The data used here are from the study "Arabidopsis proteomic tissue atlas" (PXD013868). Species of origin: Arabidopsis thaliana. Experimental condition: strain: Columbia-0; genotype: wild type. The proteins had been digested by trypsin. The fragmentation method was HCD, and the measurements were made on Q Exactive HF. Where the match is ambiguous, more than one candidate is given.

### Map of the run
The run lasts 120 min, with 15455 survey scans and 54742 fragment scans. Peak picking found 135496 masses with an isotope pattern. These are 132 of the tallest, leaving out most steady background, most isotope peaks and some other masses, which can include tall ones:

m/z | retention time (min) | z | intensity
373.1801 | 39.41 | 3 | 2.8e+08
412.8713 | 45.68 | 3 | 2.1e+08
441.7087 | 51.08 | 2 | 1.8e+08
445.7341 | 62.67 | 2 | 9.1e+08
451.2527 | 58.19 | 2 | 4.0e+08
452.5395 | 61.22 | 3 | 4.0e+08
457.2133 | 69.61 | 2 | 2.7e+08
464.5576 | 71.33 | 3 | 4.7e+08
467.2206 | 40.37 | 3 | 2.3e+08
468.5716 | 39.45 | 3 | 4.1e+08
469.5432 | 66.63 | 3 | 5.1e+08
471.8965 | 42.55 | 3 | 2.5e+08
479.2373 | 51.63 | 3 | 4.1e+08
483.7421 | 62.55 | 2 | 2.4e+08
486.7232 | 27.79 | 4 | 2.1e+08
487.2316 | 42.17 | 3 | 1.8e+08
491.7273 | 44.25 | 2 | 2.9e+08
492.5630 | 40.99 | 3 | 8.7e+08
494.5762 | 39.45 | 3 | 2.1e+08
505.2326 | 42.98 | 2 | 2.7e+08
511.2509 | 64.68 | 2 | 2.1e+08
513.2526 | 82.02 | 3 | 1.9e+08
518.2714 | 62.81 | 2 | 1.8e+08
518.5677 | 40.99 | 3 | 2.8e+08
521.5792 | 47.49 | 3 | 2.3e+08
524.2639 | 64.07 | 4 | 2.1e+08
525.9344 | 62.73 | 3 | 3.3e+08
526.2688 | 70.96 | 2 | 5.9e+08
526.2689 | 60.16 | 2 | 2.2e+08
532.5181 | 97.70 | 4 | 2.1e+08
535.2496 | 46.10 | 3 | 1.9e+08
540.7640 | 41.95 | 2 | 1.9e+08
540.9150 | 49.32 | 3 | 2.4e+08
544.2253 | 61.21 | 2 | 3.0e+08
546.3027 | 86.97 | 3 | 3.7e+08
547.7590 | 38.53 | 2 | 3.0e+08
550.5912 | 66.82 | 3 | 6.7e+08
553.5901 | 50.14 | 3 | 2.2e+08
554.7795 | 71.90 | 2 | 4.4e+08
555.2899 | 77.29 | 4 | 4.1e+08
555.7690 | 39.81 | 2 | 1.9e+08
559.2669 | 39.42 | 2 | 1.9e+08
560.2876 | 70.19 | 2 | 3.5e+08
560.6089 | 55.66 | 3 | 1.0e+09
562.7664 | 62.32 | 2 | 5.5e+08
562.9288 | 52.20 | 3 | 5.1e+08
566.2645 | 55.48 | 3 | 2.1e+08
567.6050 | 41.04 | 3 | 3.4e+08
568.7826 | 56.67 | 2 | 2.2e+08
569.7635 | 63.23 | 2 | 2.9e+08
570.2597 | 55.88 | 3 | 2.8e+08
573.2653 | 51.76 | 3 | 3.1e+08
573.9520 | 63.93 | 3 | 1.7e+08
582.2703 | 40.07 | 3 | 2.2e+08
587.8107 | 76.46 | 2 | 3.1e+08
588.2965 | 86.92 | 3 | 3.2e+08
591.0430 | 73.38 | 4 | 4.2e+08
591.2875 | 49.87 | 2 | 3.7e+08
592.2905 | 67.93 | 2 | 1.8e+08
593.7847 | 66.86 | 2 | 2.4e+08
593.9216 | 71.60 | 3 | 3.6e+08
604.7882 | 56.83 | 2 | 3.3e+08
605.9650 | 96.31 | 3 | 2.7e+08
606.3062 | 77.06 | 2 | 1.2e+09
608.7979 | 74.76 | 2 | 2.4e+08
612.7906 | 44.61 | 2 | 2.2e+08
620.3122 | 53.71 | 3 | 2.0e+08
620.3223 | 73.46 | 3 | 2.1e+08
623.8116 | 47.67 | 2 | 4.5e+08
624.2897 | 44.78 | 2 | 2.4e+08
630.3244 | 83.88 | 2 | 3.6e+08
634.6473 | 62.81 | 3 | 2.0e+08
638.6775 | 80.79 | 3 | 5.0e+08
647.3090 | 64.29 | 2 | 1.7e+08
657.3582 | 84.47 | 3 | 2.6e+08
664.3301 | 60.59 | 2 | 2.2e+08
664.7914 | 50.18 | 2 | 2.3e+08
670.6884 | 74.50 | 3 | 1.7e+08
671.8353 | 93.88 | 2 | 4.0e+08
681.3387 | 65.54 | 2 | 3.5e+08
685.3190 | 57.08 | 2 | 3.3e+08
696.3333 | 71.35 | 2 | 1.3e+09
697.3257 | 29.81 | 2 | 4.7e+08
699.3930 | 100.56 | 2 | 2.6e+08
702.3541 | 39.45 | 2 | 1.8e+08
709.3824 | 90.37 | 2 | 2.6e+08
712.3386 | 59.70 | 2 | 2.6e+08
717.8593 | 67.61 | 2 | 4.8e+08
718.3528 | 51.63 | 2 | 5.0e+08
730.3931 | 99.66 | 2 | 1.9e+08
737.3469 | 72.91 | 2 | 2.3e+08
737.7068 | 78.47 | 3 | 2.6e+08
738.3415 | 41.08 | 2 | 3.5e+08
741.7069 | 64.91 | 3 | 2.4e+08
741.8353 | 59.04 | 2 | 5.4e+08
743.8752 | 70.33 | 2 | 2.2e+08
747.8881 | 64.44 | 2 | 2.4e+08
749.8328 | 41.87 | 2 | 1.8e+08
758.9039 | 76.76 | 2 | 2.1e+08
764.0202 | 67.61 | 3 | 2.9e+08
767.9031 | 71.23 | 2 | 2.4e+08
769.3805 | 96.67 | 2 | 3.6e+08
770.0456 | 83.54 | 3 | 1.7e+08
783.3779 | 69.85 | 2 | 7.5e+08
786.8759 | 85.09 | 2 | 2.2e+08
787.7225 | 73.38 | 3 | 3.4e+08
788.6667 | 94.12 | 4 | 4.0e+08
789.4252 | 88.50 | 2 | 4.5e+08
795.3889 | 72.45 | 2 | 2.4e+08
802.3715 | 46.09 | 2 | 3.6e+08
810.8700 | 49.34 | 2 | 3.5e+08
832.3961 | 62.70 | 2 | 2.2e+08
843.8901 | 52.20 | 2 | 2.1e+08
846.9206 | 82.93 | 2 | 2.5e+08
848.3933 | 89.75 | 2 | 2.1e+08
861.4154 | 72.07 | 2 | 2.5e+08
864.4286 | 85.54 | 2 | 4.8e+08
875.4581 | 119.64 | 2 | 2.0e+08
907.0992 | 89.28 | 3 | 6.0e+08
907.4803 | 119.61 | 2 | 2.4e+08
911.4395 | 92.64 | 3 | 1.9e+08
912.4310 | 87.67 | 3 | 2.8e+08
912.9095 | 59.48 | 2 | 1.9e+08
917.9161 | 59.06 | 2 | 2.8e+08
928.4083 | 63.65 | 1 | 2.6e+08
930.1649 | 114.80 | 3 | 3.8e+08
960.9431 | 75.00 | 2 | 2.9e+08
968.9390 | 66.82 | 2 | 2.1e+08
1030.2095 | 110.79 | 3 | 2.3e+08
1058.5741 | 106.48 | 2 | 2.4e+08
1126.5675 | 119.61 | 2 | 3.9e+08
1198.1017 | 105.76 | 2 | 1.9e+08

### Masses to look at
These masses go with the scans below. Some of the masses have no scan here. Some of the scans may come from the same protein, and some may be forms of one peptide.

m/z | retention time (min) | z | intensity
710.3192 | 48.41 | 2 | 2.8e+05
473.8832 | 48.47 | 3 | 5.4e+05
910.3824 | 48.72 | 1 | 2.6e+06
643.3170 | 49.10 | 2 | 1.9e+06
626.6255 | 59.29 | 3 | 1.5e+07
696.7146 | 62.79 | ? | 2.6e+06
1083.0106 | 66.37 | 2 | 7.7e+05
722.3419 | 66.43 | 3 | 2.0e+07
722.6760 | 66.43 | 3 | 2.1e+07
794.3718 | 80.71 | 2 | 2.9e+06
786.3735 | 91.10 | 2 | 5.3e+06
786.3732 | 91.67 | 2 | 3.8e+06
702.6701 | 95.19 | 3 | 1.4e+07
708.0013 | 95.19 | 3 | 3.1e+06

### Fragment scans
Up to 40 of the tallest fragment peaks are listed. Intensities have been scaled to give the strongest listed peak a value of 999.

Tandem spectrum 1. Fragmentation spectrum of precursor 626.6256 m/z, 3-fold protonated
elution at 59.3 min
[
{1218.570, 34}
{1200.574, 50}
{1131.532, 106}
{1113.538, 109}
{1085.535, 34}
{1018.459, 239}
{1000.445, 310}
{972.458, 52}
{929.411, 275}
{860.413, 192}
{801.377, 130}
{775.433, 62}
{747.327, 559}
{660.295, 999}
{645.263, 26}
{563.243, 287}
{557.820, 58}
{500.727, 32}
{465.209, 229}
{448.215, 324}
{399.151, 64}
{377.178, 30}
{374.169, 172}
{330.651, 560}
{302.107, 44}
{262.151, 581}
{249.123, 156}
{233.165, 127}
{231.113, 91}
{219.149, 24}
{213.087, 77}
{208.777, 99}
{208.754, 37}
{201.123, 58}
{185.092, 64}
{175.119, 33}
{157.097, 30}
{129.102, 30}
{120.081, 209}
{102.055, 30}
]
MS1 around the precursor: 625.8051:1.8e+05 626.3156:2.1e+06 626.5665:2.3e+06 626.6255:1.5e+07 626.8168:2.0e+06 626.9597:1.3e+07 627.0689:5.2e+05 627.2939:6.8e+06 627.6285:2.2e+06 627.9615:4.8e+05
Identified fragments:
| m/z | ion |
|---|---|
| 175.119 | y1 +R |
| 262.151 | y2 +S |
| 377.178 | y3 +D |
| 448.215 | y4 +A |
| 563.243 | y5 +D |
| 660.295 | y6 +P |
| 330.651 | y6^2+ |
| 747.327 | y7 +S |
| 374.169 | y7^2+ |
| 860.413 | y8 +L |
| 801.377 | y15^2+ |
| 1018.459 | b9 |
| 1218.570 | b11 +LS |
| 645.263 | b5-H2O |
| 929.411 | b8-H2O |
| 465.209 | b8-H2O^2+ |
| 1000.445 | b9-H2O |
| 500.727 | b9-H2O^2+ |
| 1113.538 | b10-H2O |
| 1200.574 | b11-H2O |
| 102.055 | a1 |
| 249.123 | a2 |
| 157.097 | SP-CO internal |
| 185.092 | SP internal |
| 201.123 | LS internal |
| 213.087 | PD internal |
| 399.151 | PDAD internal |
| 120.081 | Imm-F |
Leading candidate: EFDDRINGALSPDADSR, 0.99
From: DNA repair protein recA homolog 1, chloroplastic (RECA, Q39199)

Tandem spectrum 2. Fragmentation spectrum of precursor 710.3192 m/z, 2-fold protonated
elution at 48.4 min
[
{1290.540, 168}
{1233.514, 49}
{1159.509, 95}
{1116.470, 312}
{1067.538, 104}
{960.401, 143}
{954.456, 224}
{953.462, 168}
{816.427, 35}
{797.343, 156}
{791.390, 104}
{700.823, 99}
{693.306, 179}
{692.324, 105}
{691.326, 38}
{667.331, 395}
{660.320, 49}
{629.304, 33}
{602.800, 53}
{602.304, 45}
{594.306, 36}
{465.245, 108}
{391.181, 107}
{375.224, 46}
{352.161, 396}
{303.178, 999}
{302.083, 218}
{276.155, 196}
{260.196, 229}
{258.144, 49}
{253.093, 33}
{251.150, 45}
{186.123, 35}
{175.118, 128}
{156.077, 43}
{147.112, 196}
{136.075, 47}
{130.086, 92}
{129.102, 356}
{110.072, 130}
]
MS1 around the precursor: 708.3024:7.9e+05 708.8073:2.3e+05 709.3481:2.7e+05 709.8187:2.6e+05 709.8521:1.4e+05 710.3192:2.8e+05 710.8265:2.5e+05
Identified fragments:
| m/z | ion |
|---|---|
| 175.118 | y1 +R |
| 303.178 | y2 +Q |
| 797.343 | y6 |
| 960.401 | y7 +Y |
| 1233.514 | y9 +SW |
| 1290.540 | y10 +G |
| 186.123 | b2 +KG |
| 1116.470 | b9 |
| 691.326 | b6-H2O |
| 700.823 | precursor-H2O^2+ |
| 136.075 | Imm-Y |
| 692.324 | b6-H2O iso1 |
Leading candidate: KGSWYSYEDQR picked at isotope +1, 0.99
From: DNA repair protein recA homolog 1, chloroplastic (RECA, Q39199)

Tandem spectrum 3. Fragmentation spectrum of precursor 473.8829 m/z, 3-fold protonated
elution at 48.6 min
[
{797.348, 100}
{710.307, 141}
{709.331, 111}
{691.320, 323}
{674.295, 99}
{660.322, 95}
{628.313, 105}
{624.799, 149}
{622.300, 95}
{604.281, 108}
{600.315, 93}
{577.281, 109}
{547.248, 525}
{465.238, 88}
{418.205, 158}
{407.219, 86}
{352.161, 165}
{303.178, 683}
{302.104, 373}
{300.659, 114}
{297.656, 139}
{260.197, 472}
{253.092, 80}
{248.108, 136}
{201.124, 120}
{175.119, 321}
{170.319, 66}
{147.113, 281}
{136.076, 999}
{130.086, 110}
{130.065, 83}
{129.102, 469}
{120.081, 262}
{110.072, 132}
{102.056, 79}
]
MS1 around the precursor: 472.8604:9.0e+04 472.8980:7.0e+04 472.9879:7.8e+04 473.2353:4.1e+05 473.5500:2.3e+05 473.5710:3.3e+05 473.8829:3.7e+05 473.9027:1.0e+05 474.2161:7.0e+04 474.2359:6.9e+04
Identified fragments:
| m/z | ion |
|---|---|
| 175.119 | y1 +R |
| 303.178 | y2 +Q |
| 418.205 | y3 +D |
| 547.248 | y4 +E |
| 710.307 | y5 +Y |
| 797.348 | y6 +S |
| 622.300 | b5 |
| 709.331 | b6 +S |
| 691.320 | b6-H2O |
| 102.056 | Imm-E |
| 136.076 | Imm-Y |
Leading candidate: KGSWYSYEDQR picked at isotope +1, 0.99
From: DNA repair protein recA homolog 1, chloroplastic (RECA, Q39199)

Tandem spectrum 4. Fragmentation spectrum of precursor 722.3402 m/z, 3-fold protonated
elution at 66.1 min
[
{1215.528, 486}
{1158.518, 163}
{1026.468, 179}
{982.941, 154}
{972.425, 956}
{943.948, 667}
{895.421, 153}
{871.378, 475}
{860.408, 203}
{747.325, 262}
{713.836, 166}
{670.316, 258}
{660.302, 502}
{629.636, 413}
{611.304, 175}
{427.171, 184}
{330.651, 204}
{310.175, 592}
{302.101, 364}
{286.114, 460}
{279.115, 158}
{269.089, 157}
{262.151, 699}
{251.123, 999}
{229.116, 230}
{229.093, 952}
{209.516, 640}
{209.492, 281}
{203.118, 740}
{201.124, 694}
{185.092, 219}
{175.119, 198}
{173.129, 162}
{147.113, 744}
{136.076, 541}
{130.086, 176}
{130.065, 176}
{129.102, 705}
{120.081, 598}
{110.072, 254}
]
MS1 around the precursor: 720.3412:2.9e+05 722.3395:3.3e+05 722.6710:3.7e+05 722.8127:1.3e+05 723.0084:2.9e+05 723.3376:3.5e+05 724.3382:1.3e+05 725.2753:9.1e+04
Against scan 1, this peptide measures about 287.14 Da heavier. Shared peaks include scan 1's y1, y2, y6, y6^2+, y7 and y8.
Identified fragments:
| m/z | ion |
|---|---|
| 175.119 | y1 +R |
| 262.151 | y2 +S |
| 660.302 | y6 |
| 330.651 | y6^2+ |
| 747.325 | y7 +S |
| 860.408 | y8 +L |
| 982.941 | y18^2+ |
| 1026.468 | y19^2+ +S |
| 201.124 | b2 +IS |
| 173.129 | a2 |
| 120.081 | Imm-F |
Leading candidate: ISSEFDDRINGALSPDADSR, 0.90
From: DNA repair protein recA homolog 1, chloroplastic (RECA, Q39199)
Looks chimeric with: NNGWTMESVDYK, charge 2, m/z 722.32; its peaks: y1 147.113, b2 229.093, b3 286.114, y2 310.175, y5 611.304, y9 1158.518, y10 1215.528

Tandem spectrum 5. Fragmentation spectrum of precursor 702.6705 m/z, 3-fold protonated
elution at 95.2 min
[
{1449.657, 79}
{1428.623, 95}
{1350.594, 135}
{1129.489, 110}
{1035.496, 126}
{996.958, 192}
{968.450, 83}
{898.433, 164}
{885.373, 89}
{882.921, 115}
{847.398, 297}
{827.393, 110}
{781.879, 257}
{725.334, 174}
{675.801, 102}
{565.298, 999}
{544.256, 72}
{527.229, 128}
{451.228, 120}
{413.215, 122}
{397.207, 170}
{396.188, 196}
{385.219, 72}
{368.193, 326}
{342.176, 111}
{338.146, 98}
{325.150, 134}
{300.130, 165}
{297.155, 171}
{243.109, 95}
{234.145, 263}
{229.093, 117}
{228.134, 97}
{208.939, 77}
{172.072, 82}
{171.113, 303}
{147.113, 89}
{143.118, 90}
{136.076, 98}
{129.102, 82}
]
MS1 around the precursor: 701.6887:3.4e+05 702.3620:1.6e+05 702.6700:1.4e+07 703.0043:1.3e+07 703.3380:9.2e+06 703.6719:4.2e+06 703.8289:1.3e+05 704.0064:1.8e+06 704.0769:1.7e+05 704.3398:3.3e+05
Identified fragments:
| m/z | ion |
|---|---|
| 147.113 | y1 +K |
| 234.145 | y2 +S |
| 397.207 | y3 +Y |
| 565.298 | y5 +PA |
| 827.393 | y7 +FD |
| 898.433 | y8 +A |
| 1035.496 | y9 +H |
| 1350.594 | y12 +DAE |
| 675.801 | y12^2+ |
| 1449.657 | y13 +V |
| 725.334 | y13^2+ |
| 781.879 | y14^2+ +L |
| 847.398 | y15^2+ +M |
| 882.921 | y16^2+ +A |
| 968.450 | y18^2+ +GN |
| 996.958 | y19^2+ +G |
| 171.113 | b2 +LG |
| 228.134 | b3 +G |
| 342.176 | b4 +N |
| 413.215 | b5 +A |
| 544.256 | b6 +M |
| 129.102 | y1-H2O |
| 325.150 | b4-NH3 |
| 396.188 | b5-NH3 |
| 527.229 | b6-NH3 |
| 143.118 | a2 |
| 385.219 | a5 |
| 172.072 | GN internal |
| 229.093 | GGN internal |
| 243.109 | GNA internal |
| 300.130 | GGNA internal |
| 338.146 | AEH internal |
| 136.076 | Imm-Y |
Leading candidate: LGGNAMLVDAEHAFDPAYSK, 0.99
From: DNA repair protein recA homolog 1, chloroplastic (RECA, Q39199)

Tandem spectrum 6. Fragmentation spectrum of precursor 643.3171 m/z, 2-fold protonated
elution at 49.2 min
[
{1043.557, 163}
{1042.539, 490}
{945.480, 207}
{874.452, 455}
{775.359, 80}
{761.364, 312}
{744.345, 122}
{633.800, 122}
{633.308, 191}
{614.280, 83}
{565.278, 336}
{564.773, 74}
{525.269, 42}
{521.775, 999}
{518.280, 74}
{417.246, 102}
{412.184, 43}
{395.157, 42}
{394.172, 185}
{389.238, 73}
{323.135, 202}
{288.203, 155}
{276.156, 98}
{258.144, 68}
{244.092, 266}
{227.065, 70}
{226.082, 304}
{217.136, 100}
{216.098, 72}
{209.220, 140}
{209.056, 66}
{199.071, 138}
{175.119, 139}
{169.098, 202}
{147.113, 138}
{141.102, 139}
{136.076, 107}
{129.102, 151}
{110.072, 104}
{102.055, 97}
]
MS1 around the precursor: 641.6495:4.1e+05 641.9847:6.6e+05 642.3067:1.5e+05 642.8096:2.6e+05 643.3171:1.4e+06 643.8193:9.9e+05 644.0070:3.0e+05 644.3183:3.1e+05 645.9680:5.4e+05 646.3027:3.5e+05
Identified fragments:
| m/z | ion |
|---|---|
| 147.113 | y1 +K |
| 276.156 | y2 +E |
| 389.238 | y3 +I |
| 518.280 | y4 +E |
| 633.308 | y5 +D |
| 761.364 | y6 +Q |
| 874.452 | y7 +L |
| 945.480 | y8 +A |
| 1042.539 | y9 +P |
| 521.775 | y9^2+ |
| 244.092 | b2 +EN |
| 412.184 | b4 +PA |
| 525.269 | b5 +L |
| 129.102 | y1-H2O |
| 258.144 | y2-H2O |
| 744.345 | y6-NH3 |
| 226.082 | b2-H2O |
| 227.065 | b2-NH3 |
| 323.135 | b3-H2O |
| 394.172 | b4-H2O |
| 395.157 | b4-NH3 |
| 102.055 | a1 |
| 216.098 | a2 |
| 141.102 | PA-CO internal |
| 169.098 | PA internal |
Leading candidate: ENPALQDEIEK, 0.99
From: DNA repair protein recA homolog 1, chloroplastic (RECA, Q39199)

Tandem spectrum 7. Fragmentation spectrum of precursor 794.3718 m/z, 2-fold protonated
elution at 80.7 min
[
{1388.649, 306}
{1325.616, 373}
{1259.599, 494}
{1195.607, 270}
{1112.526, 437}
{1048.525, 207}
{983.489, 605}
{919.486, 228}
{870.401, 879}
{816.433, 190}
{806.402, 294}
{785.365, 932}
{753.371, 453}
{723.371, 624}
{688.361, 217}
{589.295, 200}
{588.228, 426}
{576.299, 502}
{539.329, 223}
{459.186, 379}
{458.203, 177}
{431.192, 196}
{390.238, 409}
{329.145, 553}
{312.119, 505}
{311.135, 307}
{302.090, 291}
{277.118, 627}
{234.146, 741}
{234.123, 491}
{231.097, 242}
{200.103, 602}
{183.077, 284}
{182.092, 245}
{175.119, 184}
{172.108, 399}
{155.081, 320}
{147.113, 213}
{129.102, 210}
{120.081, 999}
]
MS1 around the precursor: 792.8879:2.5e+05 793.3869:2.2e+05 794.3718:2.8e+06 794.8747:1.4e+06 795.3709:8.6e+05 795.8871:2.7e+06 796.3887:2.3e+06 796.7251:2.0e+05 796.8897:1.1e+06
Identified fragments:
| m/z | ion |
|---|---|
| 147.113 | y1 +K |
| 234.146 | y2 +S |
| 390.238 | y4 +GV |
| 576.299 | y6 +GE |
| 723.371 | y7 +F |
| 870.401 | y8 +M(ox) |
| 983.489 | y9 +I |
| 1112.526 | y10 +E |
| 1259.599 | y11 +F |
| 1388.649 | y12 +E |
| 200.103 | b2 +QA |
| 329.145 | b3 +E |
| 129.102 | y1-H2O |
| 806.402 | y8-CH4SO |
| 919.486 | y9-CH4SO |
| 1048.525 | y10-CH4SO |
| 1195.607 | y11-CH4SO |
| 182.092 | b2-H2O |
| 183.077 | b2-NH3 |
| 311.135 | b3-H2O |
| 312.119 | b3-NH3 |
| 458.203 | b4-H2O |
| 459.186 | b4-NH3 |
| 588.228 | b5-NH3 |
| 172.108 | a2 |
| 785.365 | precursor-H2O^2+ |
| 277.118 | EF internal |
| 120.081 | Imm-F |
Leading candidate: QAEFEIM(ox)FGEGVSK, 0.99
From: DNA repair protein recA homolog 1, chloroplastic (RECA, Q39199)

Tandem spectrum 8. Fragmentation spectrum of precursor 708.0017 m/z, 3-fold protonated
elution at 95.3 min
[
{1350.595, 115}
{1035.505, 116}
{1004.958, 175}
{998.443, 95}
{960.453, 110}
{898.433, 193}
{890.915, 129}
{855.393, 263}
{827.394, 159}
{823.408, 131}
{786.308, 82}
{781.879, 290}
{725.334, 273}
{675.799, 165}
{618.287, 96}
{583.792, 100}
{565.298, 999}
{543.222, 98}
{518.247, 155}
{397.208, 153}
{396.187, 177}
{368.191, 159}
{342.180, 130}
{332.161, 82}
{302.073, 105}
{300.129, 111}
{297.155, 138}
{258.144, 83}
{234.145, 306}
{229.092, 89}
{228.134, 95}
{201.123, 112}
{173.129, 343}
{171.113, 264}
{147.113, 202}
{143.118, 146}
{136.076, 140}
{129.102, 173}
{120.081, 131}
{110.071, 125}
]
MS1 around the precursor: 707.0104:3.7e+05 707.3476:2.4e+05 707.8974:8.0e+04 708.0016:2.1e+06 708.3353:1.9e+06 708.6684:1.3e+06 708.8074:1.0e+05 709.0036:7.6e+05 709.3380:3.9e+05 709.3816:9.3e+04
Relative to scan 5, the neutral mass is about 15.99 Da heavier. Shared peaks include scan 5's y3, y5, y7, y8, y12, y12^2+, y13^2+ and y14^2+. Shifted by that mass, divided by the ion's charge: that scan's y15^2+ to 855.393, y16^2+ to 890.915, y19^2+ to 1004.958.
Identified fragments:
| m/z | ion |
|---|---|
| 147.113 | y1 +K |
| 234.145 | y2 +S |
| 397.208 | y3 +Y |
| 565.298 | y5 +PA |
| 827.394 | y7 +FD |
| 898.433 | y8 +A |
| 518.247 | y9^2+ +H |
| 618.287 | y11^2+ +AE |
| 1350.595 | y12 +D |
| 675.799 | y12^2+ |
| 725.334 | y13^2+ +V |
| 781.879 | y14^2+ +L |
| 855.393 | y15^2+ +M(ox) |
| 890.915 | y16^2+ +A |
| 1004.958 | y19^2+ +GGN |
| 171.113 | b2 +LG |
| 228.134 | b3 +G |
| 342.180 | b4 +N |
| 129.102 | y1-H2O |
| 396.187 | b5-NH3 |
| 543.222 | b6-NH3 |
| 143.118 | a2 |
| 229.092 | GGN internal |
| 300.129 | GGNA internal |
| 332.161 | PAY internal |
| 110.071 | Imm-H |
| 120.081 | Imm-F |
| 136.076 | Imm-Y |
Leading candidate: LGGNAM(ox)LVDAEHAFDPAYSK, 0.99
From: DNA repair protein recA homolog 1, chloroplastic (RECA, Q39199)

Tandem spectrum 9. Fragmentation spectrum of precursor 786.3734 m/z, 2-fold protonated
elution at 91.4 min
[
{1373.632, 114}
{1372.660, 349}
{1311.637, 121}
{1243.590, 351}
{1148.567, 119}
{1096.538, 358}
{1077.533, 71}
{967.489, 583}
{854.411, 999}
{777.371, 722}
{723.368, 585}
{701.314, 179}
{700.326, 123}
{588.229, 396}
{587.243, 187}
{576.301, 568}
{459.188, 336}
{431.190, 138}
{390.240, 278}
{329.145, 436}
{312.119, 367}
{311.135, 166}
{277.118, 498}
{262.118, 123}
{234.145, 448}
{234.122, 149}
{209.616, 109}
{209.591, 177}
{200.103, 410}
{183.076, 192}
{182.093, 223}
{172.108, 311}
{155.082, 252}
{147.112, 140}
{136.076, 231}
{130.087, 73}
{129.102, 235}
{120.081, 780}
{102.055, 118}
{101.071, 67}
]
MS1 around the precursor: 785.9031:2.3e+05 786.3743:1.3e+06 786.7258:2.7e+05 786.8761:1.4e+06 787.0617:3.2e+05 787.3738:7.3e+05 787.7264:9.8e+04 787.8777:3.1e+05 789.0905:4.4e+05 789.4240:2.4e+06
Relative to scan 7, this peptide measures about 16.00 Da lighter. Recurring here: scan 7's b2, b3, y1, y2, y4, y6 and y7. Moved by the same mass: that scan's y8 to 854.411, y9 to 967.489, y10 to 1096.538, y11 to 1243.590, y12 to 1372.660.
Identified fragments:
| m/z | ion |
|---|---|
| 147.112 | y1 +K |
| 234.145 | y2 +S |
| 390.240 | y4 +GV |
| 576.301 | y6 +GE |
| 723.368 | y7 +F |
| 854.411 | y8 +M |
| 967.489 | y9 +I |
| 1096.538 | y10 +E |
| 1243.590 | y11 +F |
| 1372.660 | y12 +E |
| 200.103 | b2 +QA |
| 329.145 | b3 +E |
| 129.102 | y1-H2O |
| 130.087 | y1-NH3 |
| 182.093 | b2-H2O |
| 183.076 | b2-NH3 |
| 311.135 | b3-H2O |
| 312.119 | b3-NH3 |
| 459.188 | b4-NH3 |
| 587.243 | b5-H2O |
| 588.229 | b5-NH3 |
| 700.326 | b6-H2O |
| 701.314 | b6-NH3 |
| 101.071 | a1 |
| 172.108 | a2 |
| 777.371 | precursor-H2O^2+ |
| 277.118 | EF internal |
| 102.055 | Imm-E |
| 120.081 | Imm-F |
Leading candidate: QAEFEIMFGEGVSK, 0.99
From: DNA repair protein recA homolog 1, chloroplastic (RECA, Q39199)

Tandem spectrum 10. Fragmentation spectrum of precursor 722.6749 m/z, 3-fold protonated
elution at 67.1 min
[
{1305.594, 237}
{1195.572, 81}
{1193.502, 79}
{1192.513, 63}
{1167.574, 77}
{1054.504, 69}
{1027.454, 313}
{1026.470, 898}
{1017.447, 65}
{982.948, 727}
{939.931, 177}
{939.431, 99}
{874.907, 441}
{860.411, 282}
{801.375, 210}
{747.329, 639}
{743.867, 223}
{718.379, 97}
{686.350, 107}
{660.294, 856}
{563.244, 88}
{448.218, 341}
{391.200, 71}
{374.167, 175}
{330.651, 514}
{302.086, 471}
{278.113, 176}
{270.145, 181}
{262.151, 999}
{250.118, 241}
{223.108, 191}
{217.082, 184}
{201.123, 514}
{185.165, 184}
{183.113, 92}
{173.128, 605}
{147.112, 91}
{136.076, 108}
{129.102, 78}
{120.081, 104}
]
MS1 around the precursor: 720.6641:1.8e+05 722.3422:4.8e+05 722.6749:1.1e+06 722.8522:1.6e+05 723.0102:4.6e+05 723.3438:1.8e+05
Identified fragments:
| m/z | ion |
|---|---|
| 262.151 | y2 +SR |
| 448.218 | y4 +AD |
| 563.244 | y5 +D |
| 660.294 | y6 +P |
| 330.651 | y6^2+ |
| 747.329 | y7 +S |
| 374.167 | y7^2+ |
| 860.411 | y8 +L |
| 686.350 | y13^2+ |
| 743.867 | y14^2+ +D |
| 801.375 | y15^2+ +D |
| 874.907 | y16^2+ +F |
| 939.431 | y17^2+ +E |
| 982.948 | y18^2+ +S |
| 1026.470 | y19^2+ +S |
| 201.123 | b2 +IS |
| 1305.594 | b12 |
| 1017.447 | y19-H2O^2+ |
| 183.113 | b2-H2O |
| 270.145 | b3-H2O |
| 173.128 | a2 |
| 217.082 | SE internal |
| 120.081 | Imm-F |
| 939.931 | y17^2+ iso1 |
Leading candidate: ISSEFDDRINGALSPDADSR picked at isotope +1, 0.99
From: DNA repair protein recA homolog 1, chloroplastic (RECA, Q39199)

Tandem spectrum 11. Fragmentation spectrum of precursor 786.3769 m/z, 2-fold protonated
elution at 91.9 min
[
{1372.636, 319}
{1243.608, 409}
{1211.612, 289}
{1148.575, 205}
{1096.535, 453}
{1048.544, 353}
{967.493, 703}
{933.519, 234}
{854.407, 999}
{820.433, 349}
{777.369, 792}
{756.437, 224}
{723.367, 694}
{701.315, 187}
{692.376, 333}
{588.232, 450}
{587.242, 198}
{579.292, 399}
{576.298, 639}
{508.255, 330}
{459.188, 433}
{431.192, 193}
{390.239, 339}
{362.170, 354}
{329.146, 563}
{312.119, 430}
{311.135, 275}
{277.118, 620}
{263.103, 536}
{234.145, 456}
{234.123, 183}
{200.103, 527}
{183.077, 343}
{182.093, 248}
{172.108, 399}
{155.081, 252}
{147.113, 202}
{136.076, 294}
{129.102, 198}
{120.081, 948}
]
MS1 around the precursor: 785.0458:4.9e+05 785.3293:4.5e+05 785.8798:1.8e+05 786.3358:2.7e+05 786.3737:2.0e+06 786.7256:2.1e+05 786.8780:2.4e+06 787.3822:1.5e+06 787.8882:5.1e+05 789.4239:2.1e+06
Same precursor as scan 9. The peaks in common include that scan's y4, y6, y7, y8, y9, y10, y11 and y12.
Identified fragments:
| m/z | ion |
|---|---|
| 147.113 | y1 +K |
| 234.145 | y2 +S |
| 390.239 | y4 +GV |
| 576.298 | y6 +GE |
| 723.367 | y7 +F |
| 854.407 | y8 +M |
| 967.493 | y9 +I |
| 1096.535 | y10 +E |
| 1243.608 | y11 +F |
| 1372.636 | y12 +E |
| 200.103 | b2 +QA |
| 329.146 | b3 +E |
| 129.102 | y1-H2O |
| 182.093 | b2-H2O |
| 183.077 | b2-NH3 |
| 311.135 | b3-H2O |
| 312.119 | b3-NH3 |
| 459.188 | b4-NH3 |
| 587.242 | b5-H2O |
| 588.232 | b5-NH3 |
| 701.315 | b6-NH3 |
| 172.108 | a2 |
| 777.369 | precursor-H2O^2+ |
| 277.118 | EF internal |
| 120.081 | Imm-F |
Leading candidate: QAEFEIMFGEGVSK, 0.99
From: DNA repair protein recA homolog 1, chloroplastic (RECA, Q39199)

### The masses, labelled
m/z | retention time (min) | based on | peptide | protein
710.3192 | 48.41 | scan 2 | KGSWYSYEDQR picked at isotope +1 | RECA
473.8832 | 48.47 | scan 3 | KGSWYSYEDQR picked at isotope +1 | RECA
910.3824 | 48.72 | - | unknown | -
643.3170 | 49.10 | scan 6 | ENPALQDEIEK | RECA
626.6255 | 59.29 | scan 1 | EFDDRINGALSPDADSR | RECA
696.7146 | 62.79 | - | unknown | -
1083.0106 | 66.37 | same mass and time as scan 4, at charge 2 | ISSEFDDRINGALSPDADSR | RECA
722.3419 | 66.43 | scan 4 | ISSEFDDRINGALSPDADSR | RECA
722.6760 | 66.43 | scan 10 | ISSEFDDRINGALSPDADSR picked at isotope +1 | RECA
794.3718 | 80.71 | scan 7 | QAEFEIM(ox)FGEGVSK | RECA
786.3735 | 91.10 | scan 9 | QAEFEIMFGEGVSK | RECA
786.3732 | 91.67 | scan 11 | QAEFEIMFGEGVSK | RECA
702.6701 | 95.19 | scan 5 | LGGNAMLVDAEHAFDPAYSK | RECA
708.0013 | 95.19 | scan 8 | LGGNAM(ox)LVDAEHAFDPAYSK | RECA

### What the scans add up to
- Scans 1, 2, 3, 4, 5, 6, 7, 8, 9, 10 and 11: 6 peptides of DNA repair protein recA homolog 1, chloroplastic (RECA, Q39199). These scans cover residues 60-79, 162-181, 335-348, 365-375 and 389-399 of its 439 residues.